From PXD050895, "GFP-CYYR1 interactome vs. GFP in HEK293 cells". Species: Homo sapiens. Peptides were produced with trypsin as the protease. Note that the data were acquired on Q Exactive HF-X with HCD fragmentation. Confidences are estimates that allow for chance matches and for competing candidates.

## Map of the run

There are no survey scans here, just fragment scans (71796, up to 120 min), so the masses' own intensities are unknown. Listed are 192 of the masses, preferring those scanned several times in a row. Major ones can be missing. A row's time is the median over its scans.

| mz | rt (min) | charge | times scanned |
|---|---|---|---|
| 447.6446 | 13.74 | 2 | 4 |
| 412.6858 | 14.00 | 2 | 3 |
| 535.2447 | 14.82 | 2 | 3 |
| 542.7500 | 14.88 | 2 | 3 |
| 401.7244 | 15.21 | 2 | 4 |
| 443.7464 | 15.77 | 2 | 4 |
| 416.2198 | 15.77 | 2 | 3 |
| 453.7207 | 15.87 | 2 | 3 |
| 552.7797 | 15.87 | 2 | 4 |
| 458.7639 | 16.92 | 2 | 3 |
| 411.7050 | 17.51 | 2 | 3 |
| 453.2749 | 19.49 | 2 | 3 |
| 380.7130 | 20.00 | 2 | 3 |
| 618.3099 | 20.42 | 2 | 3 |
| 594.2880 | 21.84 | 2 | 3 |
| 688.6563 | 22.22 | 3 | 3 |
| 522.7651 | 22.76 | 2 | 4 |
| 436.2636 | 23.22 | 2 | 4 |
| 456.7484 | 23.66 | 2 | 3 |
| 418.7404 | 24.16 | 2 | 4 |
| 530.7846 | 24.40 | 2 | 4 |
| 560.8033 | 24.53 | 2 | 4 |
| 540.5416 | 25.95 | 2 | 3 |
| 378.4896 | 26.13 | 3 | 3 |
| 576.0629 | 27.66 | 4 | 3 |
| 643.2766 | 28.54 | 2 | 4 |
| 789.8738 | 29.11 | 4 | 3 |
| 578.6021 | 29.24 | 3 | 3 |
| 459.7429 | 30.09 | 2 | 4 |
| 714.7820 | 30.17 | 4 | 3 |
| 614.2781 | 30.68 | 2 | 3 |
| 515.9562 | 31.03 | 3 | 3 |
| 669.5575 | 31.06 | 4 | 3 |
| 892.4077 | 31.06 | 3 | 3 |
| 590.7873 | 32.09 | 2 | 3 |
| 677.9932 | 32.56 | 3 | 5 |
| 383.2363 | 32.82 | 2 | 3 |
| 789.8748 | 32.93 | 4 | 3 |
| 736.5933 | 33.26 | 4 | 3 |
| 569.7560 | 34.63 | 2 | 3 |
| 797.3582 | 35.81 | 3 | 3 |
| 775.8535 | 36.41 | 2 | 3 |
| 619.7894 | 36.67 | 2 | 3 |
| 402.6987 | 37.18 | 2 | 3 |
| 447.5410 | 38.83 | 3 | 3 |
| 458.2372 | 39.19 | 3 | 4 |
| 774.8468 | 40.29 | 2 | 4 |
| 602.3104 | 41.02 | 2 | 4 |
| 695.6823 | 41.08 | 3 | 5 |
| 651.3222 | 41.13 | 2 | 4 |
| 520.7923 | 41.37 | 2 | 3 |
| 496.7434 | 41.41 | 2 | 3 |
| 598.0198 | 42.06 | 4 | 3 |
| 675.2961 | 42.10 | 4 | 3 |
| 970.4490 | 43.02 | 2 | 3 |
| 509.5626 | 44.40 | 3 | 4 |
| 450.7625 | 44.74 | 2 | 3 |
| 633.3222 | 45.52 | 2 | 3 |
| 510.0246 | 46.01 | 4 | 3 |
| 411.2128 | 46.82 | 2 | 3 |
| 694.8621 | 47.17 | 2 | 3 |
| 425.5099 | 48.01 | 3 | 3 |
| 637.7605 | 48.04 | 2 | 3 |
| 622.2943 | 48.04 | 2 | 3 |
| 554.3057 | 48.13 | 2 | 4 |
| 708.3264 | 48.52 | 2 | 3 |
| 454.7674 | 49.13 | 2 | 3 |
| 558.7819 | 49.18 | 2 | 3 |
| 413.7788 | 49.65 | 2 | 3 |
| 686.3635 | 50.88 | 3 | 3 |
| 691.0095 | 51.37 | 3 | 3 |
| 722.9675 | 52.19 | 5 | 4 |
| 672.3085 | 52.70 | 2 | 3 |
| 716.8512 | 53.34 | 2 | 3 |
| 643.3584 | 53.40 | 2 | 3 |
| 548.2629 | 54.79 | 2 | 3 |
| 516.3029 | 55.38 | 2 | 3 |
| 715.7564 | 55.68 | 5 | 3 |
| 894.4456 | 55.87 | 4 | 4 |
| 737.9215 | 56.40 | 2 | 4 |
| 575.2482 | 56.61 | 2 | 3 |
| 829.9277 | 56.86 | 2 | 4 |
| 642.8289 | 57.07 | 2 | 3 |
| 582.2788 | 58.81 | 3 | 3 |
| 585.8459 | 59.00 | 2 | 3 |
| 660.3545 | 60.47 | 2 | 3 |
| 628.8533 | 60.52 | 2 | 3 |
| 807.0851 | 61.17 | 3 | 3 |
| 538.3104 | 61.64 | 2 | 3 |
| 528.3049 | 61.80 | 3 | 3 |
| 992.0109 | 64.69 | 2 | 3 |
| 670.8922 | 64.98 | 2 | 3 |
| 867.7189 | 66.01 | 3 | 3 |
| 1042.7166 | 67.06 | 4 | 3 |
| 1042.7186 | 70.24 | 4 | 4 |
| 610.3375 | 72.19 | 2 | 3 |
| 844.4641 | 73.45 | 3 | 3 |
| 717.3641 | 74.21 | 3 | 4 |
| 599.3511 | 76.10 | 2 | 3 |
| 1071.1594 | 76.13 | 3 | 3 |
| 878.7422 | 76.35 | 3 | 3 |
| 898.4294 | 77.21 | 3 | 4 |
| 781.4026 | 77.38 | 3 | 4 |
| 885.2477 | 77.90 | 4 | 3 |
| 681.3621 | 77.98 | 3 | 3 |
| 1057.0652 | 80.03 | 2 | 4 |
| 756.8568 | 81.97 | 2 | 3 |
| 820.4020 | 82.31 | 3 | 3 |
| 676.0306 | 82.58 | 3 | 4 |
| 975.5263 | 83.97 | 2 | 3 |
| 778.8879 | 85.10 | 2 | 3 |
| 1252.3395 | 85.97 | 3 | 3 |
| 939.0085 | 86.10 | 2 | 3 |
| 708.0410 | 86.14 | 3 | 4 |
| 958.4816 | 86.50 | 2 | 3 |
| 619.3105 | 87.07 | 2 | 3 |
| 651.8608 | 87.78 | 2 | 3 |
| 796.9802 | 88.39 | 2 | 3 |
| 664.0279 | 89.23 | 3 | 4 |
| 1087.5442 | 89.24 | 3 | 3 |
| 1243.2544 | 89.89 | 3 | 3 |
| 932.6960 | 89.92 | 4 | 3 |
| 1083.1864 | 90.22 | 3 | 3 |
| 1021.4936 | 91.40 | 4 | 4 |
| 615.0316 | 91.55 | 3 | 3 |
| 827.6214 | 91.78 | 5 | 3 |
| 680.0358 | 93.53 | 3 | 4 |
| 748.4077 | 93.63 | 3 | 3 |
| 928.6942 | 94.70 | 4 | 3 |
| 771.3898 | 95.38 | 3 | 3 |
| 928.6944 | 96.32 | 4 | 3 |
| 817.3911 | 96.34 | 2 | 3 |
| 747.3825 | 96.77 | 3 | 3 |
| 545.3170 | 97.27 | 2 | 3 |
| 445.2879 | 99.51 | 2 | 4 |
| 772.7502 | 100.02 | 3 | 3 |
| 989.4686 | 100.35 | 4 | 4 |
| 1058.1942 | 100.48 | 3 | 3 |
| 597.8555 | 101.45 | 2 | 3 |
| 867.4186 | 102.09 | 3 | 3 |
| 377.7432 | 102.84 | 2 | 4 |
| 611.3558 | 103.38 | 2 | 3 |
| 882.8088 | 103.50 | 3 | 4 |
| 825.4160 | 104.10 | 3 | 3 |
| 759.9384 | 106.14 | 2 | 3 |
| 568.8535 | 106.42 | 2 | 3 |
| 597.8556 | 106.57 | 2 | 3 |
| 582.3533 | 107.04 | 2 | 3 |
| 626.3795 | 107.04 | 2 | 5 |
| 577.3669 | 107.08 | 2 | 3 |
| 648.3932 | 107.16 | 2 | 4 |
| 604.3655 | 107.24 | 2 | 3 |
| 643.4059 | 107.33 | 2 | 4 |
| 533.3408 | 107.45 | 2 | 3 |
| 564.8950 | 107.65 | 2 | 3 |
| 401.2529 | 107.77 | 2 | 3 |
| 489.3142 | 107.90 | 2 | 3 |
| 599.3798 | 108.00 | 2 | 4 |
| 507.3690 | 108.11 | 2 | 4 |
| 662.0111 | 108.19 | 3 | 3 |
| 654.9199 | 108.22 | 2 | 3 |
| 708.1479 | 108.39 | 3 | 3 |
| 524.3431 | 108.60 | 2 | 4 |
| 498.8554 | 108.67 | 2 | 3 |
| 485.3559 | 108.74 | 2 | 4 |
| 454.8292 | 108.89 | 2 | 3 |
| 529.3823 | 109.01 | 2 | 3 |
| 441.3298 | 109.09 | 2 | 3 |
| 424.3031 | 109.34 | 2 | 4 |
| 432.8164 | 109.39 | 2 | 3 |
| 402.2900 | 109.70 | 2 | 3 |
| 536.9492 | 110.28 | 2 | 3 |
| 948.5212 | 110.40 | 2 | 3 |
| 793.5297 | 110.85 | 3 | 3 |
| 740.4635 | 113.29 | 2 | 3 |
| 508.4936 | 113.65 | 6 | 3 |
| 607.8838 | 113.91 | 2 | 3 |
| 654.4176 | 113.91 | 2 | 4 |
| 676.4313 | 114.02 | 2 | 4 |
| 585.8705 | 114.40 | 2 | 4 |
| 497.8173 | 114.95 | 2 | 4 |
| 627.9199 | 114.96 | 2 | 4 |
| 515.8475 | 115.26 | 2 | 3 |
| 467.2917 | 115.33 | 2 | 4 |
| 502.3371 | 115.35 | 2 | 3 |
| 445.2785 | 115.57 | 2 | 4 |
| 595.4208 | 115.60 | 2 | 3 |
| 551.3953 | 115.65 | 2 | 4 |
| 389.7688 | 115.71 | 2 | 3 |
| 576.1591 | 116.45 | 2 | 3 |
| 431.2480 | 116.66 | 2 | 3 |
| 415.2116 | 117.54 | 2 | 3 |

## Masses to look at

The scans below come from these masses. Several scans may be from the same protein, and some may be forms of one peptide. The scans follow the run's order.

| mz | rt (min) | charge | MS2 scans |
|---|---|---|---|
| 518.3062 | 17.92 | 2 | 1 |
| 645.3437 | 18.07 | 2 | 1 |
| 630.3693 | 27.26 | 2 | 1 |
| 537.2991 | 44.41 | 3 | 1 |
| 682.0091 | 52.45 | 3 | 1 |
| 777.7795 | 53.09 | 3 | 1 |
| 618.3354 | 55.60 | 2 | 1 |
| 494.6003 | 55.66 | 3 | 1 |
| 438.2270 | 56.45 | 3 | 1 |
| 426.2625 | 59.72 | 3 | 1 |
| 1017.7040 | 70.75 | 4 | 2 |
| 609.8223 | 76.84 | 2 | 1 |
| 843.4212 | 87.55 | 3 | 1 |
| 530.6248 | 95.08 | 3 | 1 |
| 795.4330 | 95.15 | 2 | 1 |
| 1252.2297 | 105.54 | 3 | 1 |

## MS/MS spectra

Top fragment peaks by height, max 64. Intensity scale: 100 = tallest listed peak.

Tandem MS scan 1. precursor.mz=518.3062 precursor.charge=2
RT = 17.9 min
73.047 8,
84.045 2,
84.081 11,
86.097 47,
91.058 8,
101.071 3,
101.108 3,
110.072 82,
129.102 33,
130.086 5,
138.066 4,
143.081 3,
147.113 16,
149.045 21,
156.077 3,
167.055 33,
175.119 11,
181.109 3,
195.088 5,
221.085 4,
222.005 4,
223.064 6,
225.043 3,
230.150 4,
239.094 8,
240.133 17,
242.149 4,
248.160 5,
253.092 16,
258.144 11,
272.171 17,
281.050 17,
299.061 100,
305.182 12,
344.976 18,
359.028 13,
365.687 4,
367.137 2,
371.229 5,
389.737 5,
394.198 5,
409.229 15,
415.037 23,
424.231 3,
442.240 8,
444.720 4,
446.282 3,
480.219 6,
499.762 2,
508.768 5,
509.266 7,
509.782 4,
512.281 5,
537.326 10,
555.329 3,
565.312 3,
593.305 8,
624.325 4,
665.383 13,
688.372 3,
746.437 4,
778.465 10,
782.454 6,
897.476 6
Leading candidate: GSILQKHPR, 99%
Marked peaks:
mz,ion
84.045,imm(Q-17)
84.081,imm(K-17)
86.097,imm(L/I)
101.071,imm(Q)
101.108,imm(K)
110.072,imm(H)
175.119,y(1)
230.150,a(3)
240.133,b(3)-18
258.144,b(3)
272.171,y(2)
371.229,b(4)
389.737,y(6)^2+
409.229,y(3)
446.282,y(7)^2+
537.326,y(4)
665.383,y(5)
746.437,b(7)-18
778.465,y(6)

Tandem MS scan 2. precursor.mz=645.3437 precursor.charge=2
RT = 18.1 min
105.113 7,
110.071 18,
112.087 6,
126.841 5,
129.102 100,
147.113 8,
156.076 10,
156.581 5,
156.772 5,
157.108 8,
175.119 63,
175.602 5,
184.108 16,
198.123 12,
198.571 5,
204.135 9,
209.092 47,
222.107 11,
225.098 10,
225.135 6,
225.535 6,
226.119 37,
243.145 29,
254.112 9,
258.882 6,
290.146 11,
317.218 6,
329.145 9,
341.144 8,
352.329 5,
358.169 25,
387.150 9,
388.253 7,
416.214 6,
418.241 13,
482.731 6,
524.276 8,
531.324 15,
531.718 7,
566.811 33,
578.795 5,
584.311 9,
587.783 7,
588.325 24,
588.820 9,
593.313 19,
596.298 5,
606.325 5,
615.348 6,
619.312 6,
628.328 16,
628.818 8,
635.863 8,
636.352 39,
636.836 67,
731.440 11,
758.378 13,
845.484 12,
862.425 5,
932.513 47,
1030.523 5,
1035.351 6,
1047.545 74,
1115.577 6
Leading candidate: NKDSNSIIKDR, 99%
Marked peaks:
mz,ion
112.087,imm(R-17)
157.108,y(1)-18
175.119,y(1)
225.135,b(2)-18
226.119,b(2)-17
243.145,b(2)
290.146,y(2)
341.144,b(3)-17
358.169,b(3)
418.241,y(3)
524.276,y(9)^2+
531.324,y(4)
588.325,y(10)^2+
636.836,parent-17^2+
731.440,y(6)
845.484,y(7)
932.513,y(8)
1030.523,y(9)-17
1047.545,y(9)
1115.577,b(10)

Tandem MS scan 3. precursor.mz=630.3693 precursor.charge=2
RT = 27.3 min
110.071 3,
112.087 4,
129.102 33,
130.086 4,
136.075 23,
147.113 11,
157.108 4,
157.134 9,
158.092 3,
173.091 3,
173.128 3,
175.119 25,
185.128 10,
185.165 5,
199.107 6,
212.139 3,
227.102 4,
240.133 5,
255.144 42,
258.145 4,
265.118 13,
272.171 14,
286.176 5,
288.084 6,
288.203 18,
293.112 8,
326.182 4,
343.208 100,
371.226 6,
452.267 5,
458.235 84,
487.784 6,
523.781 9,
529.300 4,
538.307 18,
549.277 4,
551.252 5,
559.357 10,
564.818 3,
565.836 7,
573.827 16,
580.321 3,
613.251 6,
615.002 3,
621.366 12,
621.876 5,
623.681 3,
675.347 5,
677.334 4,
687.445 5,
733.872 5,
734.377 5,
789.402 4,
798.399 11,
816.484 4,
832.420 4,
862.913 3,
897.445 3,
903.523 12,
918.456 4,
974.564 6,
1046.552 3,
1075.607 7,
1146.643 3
Leading candidate: IATASEKGTLIR, 99%
Marked peaks:
mz,ion
112.087,imm(R-17)
157.108,y(1)-18
157.134,a(2)
158.092,y(1)-17
175.119,y(1)
185.128,b(2)
286.176,b(3)
288.203,y(2)
452.267,y(8)^2+
487.784,y(9)^2+
529.300,y(10)-18^2+
538.307,y(10)^2+
559.357,y(5)
564.818,y(11)-18^2+
573.827,y(11)^2+
621.366,parent-18^2+
687.445,y(6)
903.523,y(8)
974.564,y(9)
1075.607,y(10)
1146.643,y(11)

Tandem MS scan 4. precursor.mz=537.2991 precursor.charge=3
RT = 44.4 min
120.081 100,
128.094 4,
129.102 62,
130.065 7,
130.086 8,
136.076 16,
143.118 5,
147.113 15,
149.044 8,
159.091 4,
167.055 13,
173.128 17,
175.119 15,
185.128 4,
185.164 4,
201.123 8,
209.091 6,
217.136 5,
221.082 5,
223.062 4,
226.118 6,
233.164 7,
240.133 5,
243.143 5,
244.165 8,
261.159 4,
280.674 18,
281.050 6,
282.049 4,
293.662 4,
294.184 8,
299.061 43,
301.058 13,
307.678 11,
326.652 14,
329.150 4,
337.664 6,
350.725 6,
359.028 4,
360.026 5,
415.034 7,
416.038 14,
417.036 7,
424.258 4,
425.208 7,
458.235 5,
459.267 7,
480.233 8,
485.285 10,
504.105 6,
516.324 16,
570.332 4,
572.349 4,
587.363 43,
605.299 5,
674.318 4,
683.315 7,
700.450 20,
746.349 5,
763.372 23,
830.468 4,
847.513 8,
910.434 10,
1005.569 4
Leading candidate: KTNNFSAFLANVRK, 98%
Marked peaks:
mz,ion
120.081,imm(F)
129.102,y(1)-18
130.086,y(1)-17
147.113,y(1)
185.128,internal-LA
233.164,internal-FL-28
261.159,internal-FL
294.184,y(5)^2+
337.664,b(6)-18^2+
350.725,y(6)^2+
424.258,y(7)^2+
458.235,b(4)
516.324,y(4)
570.332,y(5)-17
587.363,y(5)
605.299,b(5)
674.318,b(6)-18
700.450,y(6)
746.349,b(7)-17
763.372,b(7)
847.513,y(7)
910.434,b(8)
1005.569,y(9)

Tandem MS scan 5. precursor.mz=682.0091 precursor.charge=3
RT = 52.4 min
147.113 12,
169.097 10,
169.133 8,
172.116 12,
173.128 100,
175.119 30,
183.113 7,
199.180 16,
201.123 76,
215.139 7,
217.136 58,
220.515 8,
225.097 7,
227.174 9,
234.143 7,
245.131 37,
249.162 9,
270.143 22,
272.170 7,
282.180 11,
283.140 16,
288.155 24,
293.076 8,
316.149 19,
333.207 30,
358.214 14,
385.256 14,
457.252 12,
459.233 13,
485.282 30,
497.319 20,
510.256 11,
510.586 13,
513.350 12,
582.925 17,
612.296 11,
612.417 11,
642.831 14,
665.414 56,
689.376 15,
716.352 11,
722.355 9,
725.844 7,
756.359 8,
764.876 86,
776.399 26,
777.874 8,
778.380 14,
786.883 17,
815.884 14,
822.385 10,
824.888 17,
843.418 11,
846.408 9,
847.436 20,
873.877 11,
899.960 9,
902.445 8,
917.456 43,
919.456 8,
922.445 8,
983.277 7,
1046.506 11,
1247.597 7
Leading candidate: SLSLDPGQSLEPHPEGPQR, 99%
Marked peaks:
mz,ion
173.128,a(2)
175.119,y(1)
183.113,b(2)-18
201.123,b(2)
270.143,b(3)-18
283.140,internal-PGQ
288.155,b(3)
316.149,internal-SLD
457.252,y(4)
459.233,y(8)^2+
612.296,internal-PGQSLE
716.352,y(13)^2+
756.359,y(14)-17^2+
764.876,y(14)^2+
822.385,y(15)^2+
917.456,y(8)
922.445,y(17)^2+
1046.506,y(9)

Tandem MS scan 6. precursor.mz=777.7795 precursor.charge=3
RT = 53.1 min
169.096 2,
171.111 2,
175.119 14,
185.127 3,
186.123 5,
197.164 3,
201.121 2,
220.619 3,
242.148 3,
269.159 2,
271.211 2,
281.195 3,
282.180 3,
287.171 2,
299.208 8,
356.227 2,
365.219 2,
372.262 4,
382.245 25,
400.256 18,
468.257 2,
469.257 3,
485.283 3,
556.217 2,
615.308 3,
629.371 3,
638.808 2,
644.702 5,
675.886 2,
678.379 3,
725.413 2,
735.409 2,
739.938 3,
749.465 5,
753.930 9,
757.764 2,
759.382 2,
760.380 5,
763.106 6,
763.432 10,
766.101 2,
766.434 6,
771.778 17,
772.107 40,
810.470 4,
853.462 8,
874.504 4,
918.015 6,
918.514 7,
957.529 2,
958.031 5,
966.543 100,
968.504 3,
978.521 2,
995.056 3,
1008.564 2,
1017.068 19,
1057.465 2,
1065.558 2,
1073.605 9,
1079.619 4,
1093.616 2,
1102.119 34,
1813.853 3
Leading candidate: KGLTPSQIGVILRDSHGVAQVR, 99%
Marked peaks:
mz,ion
169.096,b(2)-17
171.111,internal-GL
175.119,y(1)
186.123,b(2)
242.148,internal-QI
271.211,a(3)
281.195,b(3)-18
282.180,b(3)-17
299.208,b(3)
372.262,a(4)
382.245,b(4)-18
400.256,b(4)
629.371,y(6)
675.886,y(12)^2+
678.379,y(19)^3+
725.413,y(13)^2+
739.938,b(14)^2+
753.930,y(14)^2+
766.434,y(7)
771.778,parent-18^3+
772.107,parent-17^3+
810.470,y(15)^2+
853.462,y(8)
874.504,y(16)^2+
918.015,y(17)^2+
918.514,y(17)^2+ isotope
957.529,y(18)-18^2+
958.031,y(18)-17^2+
966.543,y(18)^2+
1008.564,y(19)-17^2+
1017.068,y(19)^2+
1073.605,y(20)^2+
1093.616,y(21)-17^2+
1102.119,y(21)^2+

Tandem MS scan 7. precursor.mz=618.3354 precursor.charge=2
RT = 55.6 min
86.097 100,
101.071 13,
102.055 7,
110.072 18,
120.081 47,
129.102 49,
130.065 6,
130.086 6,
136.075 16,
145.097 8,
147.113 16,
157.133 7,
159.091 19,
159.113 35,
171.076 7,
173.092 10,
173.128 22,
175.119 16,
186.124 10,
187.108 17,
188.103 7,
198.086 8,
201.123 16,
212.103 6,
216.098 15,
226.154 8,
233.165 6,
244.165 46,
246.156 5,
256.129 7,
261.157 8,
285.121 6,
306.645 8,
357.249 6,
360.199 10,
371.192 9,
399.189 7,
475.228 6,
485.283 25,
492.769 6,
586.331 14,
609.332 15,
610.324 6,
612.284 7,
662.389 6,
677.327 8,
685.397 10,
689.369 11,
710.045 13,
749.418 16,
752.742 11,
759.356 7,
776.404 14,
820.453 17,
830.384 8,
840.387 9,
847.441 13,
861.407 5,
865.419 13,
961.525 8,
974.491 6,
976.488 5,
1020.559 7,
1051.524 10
Leading candidate: QSSLASASFLPK, 99%
Marked peaks:
mz,ion
86.097,imm(L/I)
101.071,a(1)
120.081,imm(F)
129.102,y(1)-18
130.086,y(1)-17
147.113,y(1)
188.103,a(2)
198.086,b(2)-18
216.098,b(2)
226.154,y(2)-18
244.165,y(2)
285.121,b(3)-18
357.249,y(3)
399.189,b(4)-17
609.332,parent-18^2+
662.389,y(6)
749.418,y(7)
820.453,y(8)
861.407,b(9)-18
974.491,b(10)-18
Further peaks fit a co-eluting peptide: RYDLEYWAFHDGQR, charge 3, m/z 619.29; its peaks: y(1) 175.119, y(3) 360.199, y(4) 475.228, y(5) 612.284, b(5) 677.327, y(6) 759.356, y(7) 830.384, b(6) 840.387

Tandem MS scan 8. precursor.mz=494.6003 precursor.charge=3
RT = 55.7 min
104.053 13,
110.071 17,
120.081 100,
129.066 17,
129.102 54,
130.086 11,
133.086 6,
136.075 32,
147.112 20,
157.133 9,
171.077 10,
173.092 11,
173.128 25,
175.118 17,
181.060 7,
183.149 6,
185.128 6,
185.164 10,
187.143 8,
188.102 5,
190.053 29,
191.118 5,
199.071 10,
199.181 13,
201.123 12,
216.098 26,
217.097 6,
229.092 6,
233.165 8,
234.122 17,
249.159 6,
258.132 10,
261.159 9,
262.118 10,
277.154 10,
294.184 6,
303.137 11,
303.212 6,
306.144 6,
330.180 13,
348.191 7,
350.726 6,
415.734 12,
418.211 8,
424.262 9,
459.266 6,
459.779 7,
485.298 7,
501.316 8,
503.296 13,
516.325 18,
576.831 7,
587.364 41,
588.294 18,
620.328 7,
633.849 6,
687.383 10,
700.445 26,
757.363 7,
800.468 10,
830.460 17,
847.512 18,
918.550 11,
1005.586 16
Compared with scan 4, the neutral mass is about 128.10 Da lighter. Shared peaks include scan 4's y(4), y(5), y(5)^2+, y(6), y(6)^2+, y(7), y(7)^2+ and y(9).
Leading candidate: TNNFSAFLANVRK, 99%
Marked peaks:
mz,ion
120.081,imm(F)
129.102,y(1)-18
130.086,y(1)-17
147.112,y(1)
157.133,internal-LA-28
185.128,internal-LA
188.102,a(2)
199.071,b(2)-17
216.098,b(2)
229.092,internal-NN
233.165,internal-FL-28
234.122,internal-NF-28
261.159,internal-FL
262.118,internal-NF
294.184,y(5)^2+
303.212,y(2)
306.144,internal-FSA
350.726,y(6)^2+
424.262,y(7)^2+
459.779,y(8)^2+
503.296,y(9)^2+
516.325,y(4)
576.831,y(10)^2+
587.364,y(5)
633.849,y(11)^2+
700.445,y(6)
847.512,y(7)
918.550,y(8)
1005.586,y(9)

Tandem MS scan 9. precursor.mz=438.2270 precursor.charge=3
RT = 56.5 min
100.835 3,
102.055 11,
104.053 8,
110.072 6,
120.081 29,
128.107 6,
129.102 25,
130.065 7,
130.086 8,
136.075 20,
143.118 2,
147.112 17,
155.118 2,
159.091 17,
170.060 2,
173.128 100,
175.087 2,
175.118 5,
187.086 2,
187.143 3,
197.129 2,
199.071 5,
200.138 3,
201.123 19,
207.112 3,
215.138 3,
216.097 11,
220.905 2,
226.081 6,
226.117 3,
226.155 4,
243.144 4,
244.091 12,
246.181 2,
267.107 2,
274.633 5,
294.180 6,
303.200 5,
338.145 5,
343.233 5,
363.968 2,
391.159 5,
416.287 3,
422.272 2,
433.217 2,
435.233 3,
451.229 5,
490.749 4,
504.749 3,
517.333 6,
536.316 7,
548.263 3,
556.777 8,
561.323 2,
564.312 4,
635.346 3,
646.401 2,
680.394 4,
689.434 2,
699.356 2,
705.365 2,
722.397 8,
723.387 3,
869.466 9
Leading candidate: SINEFWNKFK, 99%
Marked peaks:
mz,ion
102.055,imm(E)
120.081,imm(F)
129.102,y(1)-18
130.086,y(1)-17
147.112,y(1)
159.091,imm(W)
173.128,a(2)
201.123,b(2)
216.097,internal-NE-28
226.081,internal-NE-18
243.144,internal-NK
244.091,internal-NE
294.180,y(2)
391.159,internal-NEF
422.272,y(3)
435.233,y(6)^2+
490.749,y(7)-18^2+
536.316,y(4)
548.263,y(8)-17^2+
556.777,y(8)^2+
705.365,y(5)-17
722.397,y(5)
869.466,y(6)
Further peaks fit a co-eluting peptide: EHALLAYTLGVK, charge 3, m/z 438.92; its peaks: y(2) 246.181, b(2) 267.107, y(3) 303.200, b(3) 338.145, y(4) 416.287, b(4) 451.229, y(5) 517.333, b(5) 564.312, b(6) 635.346, y(6) 680.394

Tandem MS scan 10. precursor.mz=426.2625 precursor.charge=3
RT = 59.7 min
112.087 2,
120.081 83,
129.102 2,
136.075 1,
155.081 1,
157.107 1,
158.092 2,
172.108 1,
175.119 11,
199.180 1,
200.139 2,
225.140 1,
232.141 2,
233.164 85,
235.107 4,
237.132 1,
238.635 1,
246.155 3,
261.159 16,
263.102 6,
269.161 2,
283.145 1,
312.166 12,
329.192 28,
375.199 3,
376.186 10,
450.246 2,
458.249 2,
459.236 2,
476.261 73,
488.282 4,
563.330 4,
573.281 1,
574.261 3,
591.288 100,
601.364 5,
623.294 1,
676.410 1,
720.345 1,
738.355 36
Leading candidate: VHVNLLLIEAR, 80% or VHVNLLLLEAR, 10%
Leucine and isoleucine cannot be told apart here.
Marked peaks, taking the likeliest candidate:
mz,ion
112.087,imm(R-17)
157.107,y(1)-18
158.092,y(1)-17
175.119,y(1)
237.132,b(2)
246.155,y(2)
375.199,y(3)
450.246,b(4)
488.282,y(4)
563.330,b(5)
601.364,y(5)
676.410,b(6)

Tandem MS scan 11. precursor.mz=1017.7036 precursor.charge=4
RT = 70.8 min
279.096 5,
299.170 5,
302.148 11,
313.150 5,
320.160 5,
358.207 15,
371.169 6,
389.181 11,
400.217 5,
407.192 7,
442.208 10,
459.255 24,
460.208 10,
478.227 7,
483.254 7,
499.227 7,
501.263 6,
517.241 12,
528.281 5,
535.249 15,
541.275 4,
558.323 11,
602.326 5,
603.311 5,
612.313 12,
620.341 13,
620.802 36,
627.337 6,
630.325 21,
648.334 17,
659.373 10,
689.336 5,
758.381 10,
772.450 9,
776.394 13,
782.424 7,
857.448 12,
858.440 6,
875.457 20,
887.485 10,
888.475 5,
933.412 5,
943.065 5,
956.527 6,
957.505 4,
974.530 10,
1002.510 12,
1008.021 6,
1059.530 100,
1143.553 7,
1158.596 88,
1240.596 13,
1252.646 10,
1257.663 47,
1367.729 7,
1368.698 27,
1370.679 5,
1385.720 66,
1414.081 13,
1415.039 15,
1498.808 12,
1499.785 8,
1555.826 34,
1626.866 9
Leading candidate: none found

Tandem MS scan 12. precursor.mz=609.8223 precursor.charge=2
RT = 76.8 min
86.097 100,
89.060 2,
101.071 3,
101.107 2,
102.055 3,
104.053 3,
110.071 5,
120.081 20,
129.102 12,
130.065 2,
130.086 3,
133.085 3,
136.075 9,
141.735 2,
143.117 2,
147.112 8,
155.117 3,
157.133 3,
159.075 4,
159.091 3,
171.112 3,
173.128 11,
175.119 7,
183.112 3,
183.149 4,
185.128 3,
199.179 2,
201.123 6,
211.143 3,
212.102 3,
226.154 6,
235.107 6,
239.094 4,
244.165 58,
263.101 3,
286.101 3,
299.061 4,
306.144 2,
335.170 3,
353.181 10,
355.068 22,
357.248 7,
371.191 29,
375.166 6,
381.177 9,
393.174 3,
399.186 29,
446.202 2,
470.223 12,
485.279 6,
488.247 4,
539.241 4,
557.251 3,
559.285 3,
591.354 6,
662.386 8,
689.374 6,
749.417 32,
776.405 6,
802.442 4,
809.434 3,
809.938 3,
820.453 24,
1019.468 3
Compared with scan 7, the neutral mass is about 17.03 Da lighter. Shared peaks include that scan's y(1), y(2), y(3), y(6), y(7) and y(8).
Leading candidate: [-17.0265]-QSSLASASFLPK, 99%
Marked peaks:
mz,ion
86.097,imm(L/I)
101.071,imm(Q)
101.107,imm(K)
120.081,imm(F)
129.102,y(1)-18
130.086,y(1)-17
147.112,y(1)
157.133,internal-LA-28
159.075,internal-AS
173.128,internal-SL-28
183.112,internal-SL-18
183.149,internal-LP-28
185.128,internal-LA
201.123,internal-SL
211.143,internal-LP
226.154,y(2)-18
235.107,internal-SF
244.165,y(2)
286.101,b(3)
306.144,internal-ASF
357.248,y(3)
371.191,a(4)
381.177,b(4)-18
393.174,internal-SASF
399.186,b(4)
470.223,b(5)
539.241,b(6)-18
557.251,b(6)
591.354,y(5)
662.386,y(6)
749.417,y(7)
802.442,y(8)-18
820.453,y(8)

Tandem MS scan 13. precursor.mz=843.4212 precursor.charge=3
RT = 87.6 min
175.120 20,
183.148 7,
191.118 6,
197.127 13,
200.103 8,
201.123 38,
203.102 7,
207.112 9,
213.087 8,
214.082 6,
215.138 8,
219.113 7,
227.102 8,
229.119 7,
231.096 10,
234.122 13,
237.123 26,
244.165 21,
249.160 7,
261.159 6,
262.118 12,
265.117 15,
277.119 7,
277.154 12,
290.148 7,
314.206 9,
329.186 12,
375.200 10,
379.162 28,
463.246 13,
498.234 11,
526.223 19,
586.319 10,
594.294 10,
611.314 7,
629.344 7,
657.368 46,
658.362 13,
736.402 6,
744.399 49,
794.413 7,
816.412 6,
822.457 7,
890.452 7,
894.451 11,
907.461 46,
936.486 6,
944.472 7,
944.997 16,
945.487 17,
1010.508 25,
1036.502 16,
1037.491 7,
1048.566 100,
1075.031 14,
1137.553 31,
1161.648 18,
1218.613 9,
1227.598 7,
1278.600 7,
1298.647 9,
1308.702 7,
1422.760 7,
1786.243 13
Leading candidate: TVLANFLTESSDITEYSPTQGVR, 90%
Marked peaks:
mz,ion
175.120,y(1)
201.123,b(2)
314.206,b(3)
329.186,y(6)^2+
375.200,internal-NFL
657.368,y(6)
744.399,y(7)
907.461,y(8)
1036.502,y(9)
1137.553,y(10)
Further peaks fit a co-eluting peptide: TYNFLPEFLVSTQK, charge 2, m/z 843.94; its peaks: b(2) 265.117, b(3) 379.162, y(4) 463.246, y(9) 1048.566, y(10) 1161.648, y(12) 1422.760

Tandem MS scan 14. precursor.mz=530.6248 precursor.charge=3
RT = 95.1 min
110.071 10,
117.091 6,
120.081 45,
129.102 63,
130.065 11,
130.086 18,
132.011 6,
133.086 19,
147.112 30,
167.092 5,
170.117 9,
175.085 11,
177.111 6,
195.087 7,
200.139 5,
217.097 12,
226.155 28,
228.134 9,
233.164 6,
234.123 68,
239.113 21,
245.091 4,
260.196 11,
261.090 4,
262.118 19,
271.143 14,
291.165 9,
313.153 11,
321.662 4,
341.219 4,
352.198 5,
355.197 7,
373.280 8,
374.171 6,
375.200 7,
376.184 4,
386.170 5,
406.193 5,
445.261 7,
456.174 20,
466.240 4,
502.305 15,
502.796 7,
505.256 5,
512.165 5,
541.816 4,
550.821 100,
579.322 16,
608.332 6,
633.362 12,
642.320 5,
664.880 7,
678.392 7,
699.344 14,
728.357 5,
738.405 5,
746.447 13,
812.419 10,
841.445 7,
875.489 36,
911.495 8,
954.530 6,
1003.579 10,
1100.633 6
Leading candidate: NFLDPKELMELLK, 99%
Marked peaks:
mz,ion
120.081,imm(F)
129.102,y(1)-18
130.086,y(1)-17
147.112,y(1)
226.155,internal-PK
234.123,a(2)
245.091,b(2)-17
260.196,y(2)
261.090,internal-ME
262.118,b(2)
355.197,internal-PKE
373.280,y(3)
374.171,internal-ELM
375.200,b(3)
376.184,internal-FLD
541.816,y(9)-18^2+
550.821,y(9)^2+
608.332,y(10)^2+
633.362,y(5)
664.880,y(11)^2+
728.357,internal-PKELME
738.405,y(12)^2+
746.447,y(6)
875.489,y(7)
1003.579,y(8)
1100.633,y(9)

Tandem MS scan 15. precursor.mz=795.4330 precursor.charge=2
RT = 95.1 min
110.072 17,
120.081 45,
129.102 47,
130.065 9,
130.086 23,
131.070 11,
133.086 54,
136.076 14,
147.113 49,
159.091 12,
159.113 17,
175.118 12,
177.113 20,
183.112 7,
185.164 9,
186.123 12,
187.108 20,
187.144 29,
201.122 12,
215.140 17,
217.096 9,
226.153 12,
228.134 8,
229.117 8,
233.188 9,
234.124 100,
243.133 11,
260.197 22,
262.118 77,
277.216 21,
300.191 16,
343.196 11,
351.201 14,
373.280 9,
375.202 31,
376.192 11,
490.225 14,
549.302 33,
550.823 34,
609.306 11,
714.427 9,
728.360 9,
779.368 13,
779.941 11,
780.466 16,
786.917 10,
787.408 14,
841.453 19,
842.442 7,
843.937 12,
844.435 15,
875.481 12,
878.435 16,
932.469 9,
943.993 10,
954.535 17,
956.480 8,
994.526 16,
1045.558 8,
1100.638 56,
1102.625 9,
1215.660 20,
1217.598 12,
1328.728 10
Same neutral mass as scan 14, at another charge and at about the same time. Shared peaks include that scan's b(2), b(3), y(1), y(2), y(3), y(7), y(9) and y(9)^2+.
Leading candidate: NFLDPKELMELLK, 99%
Marked peaks:
mz,ion
120.081,imm(F)
129.102,y(1)-18
130.086,y(1)-17
147.113,y(1)
201.122,internal-LD-28
215.140,internal-EL-28
226.153,internal-PK
229.117,internal-LD
234.124,a(2)
243.133,internal-EL
260.197,y(2)
262.118,b(2)
373.280,y(3)
375.202,b(3)
490.225,b(4)
550.823,y(9)^2+
609.306,b(10)^2+
728.360,internal-PKELME
786.917,parent-17^2+
875.481,y(7)
1100.638,y(9)
1215.660,y(10)
1217.598,b(10)
1328.728,y(11)

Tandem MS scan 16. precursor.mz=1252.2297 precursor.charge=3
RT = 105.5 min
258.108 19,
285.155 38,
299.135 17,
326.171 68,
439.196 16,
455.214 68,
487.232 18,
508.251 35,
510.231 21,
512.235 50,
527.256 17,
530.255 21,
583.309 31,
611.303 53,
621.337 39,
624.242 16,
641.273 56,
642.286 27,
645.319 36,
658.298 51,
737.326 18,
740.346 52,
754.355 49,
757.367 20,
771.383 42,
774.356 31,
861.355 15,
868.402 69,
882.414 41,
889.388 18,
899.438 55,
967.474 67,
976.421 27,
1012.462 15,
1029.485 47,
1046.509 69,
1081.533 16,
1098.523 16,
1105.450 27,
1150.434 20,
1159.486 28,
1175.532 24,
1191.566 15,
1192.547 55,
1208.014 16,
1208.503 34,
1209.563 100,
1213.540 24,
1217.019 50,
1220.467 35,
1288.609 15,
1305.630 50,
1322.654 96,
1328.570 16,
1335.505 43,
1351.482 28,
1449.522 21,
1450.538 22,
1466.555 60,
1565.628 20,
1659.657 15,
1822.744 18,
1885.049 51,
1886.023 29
Leading candidate: NGIQNMLQFYIPEVEGVEQVMDDESDEKEANSP, 99%
Marked peaks:
mz,ion
258.108,internal-EQ
285.155,b(3)
299.135,y(3)-18
326.171,internal-PEV
439.196,internal-QFY
455.214,internal-PEVE
487.232,internal-IQNM
510.231,b(5)-17
512.235,internal-PEVEG
527.256,b(5)
611.303,internal-PEVEGV
641.273,b(6)-17
645.319,y(6)
658.298,b(6)
754.355,b(7)-17
771.383,b(7)
774.356,y(7)
882.414,b(8)-17
889.388,y(8)
899.438,b(8)
976.421,y(9)
1029.485,b(9)-17
1046.509,b(9)
1105.450,y(10)
1159.486,y(21)-18^2+
1191.566,b(10)-18
1192.547,b(10)-17
1208.014,y(22)-18^2+
1208.503,y(22)-17^2+
1209.563,b(10)
1217.019,y(22)^2+
1305.630,b(11)-17
1322.654,b(11)
1335.505,y(12)
1449.522,y(13)-17
1466.555,y(13)
1565.628,y(14)
1822.744,y(16)

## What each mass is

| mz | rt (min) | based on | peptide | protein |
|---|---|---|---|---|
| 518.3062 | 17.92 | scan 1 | GSILQKHPR | EIF2B3 |
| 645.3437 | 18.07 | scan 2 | NKDSNSIIKDR | HELLS |
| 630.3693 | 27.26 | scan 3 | IATASEKGTLIR | WDR45B |
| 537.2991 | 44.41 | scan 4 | KTNNFSAFLANVRK | SPC25 |
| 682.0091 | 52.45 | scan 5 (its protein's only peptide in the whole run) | SLSLDPGQSLEPHPEGPQR | FGD1 (rests on one peptide) |
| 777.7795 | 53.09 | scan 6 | KGLTPSQIGVILRDSHGVAQVR | RPS13 |
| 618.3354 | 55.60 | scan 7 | QSSLASASFLPK | WDR45B |
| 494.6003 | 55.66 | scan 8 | TNNFSAFLANVRK | SPC25 |
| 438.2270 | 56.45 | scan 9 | SINEFWNKFK | SPC25 |
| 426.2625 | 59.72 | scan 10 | VHVNLLLIEAR (I or L uncertain) | SESN1 (or a close relative) |
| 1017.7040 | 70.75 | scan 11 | unassigned | - |
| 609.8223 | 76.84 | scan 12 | [-17.0265]-QSSLASASFLPK | WDR45B |
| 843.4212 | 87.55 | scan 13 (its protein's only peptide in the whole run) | TVLANFLTESSDITEYSPTQGVR | IFT22 (rests on one peptide) |
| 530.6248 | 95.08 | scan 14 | NFLDPKELMELLK | HELLS |
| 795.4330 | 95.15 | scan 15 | NFLDPKELMELLK | HELLS |
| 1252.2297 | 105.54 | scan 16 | NGIQNMLQFYIPEVEGVEQVMDDESDEKEANSP | NFU1 |

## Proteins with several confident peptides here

- Scans 2, 14 and 15: 2 peptides of Lymphoid-specific helicase (HELLS, Q9NRZ9). These scans cover residues 176-186 and 764-776 of its 838 residues.
- Scans 3, 7 and 12: 2 peptides of WD repeat domain phosphoinositide-interacting protein 3 (WDR45B, Q5MNZ6). These scans cover residues 200-211 and 267-278 of its 344 residues.
- Scans 4, 8 and 9: 3 peptides of Kinetochore protein Spc25 (SPC25, Q9HBM1). These scans cover residues 12-21 and 203-216 of its 224 residues.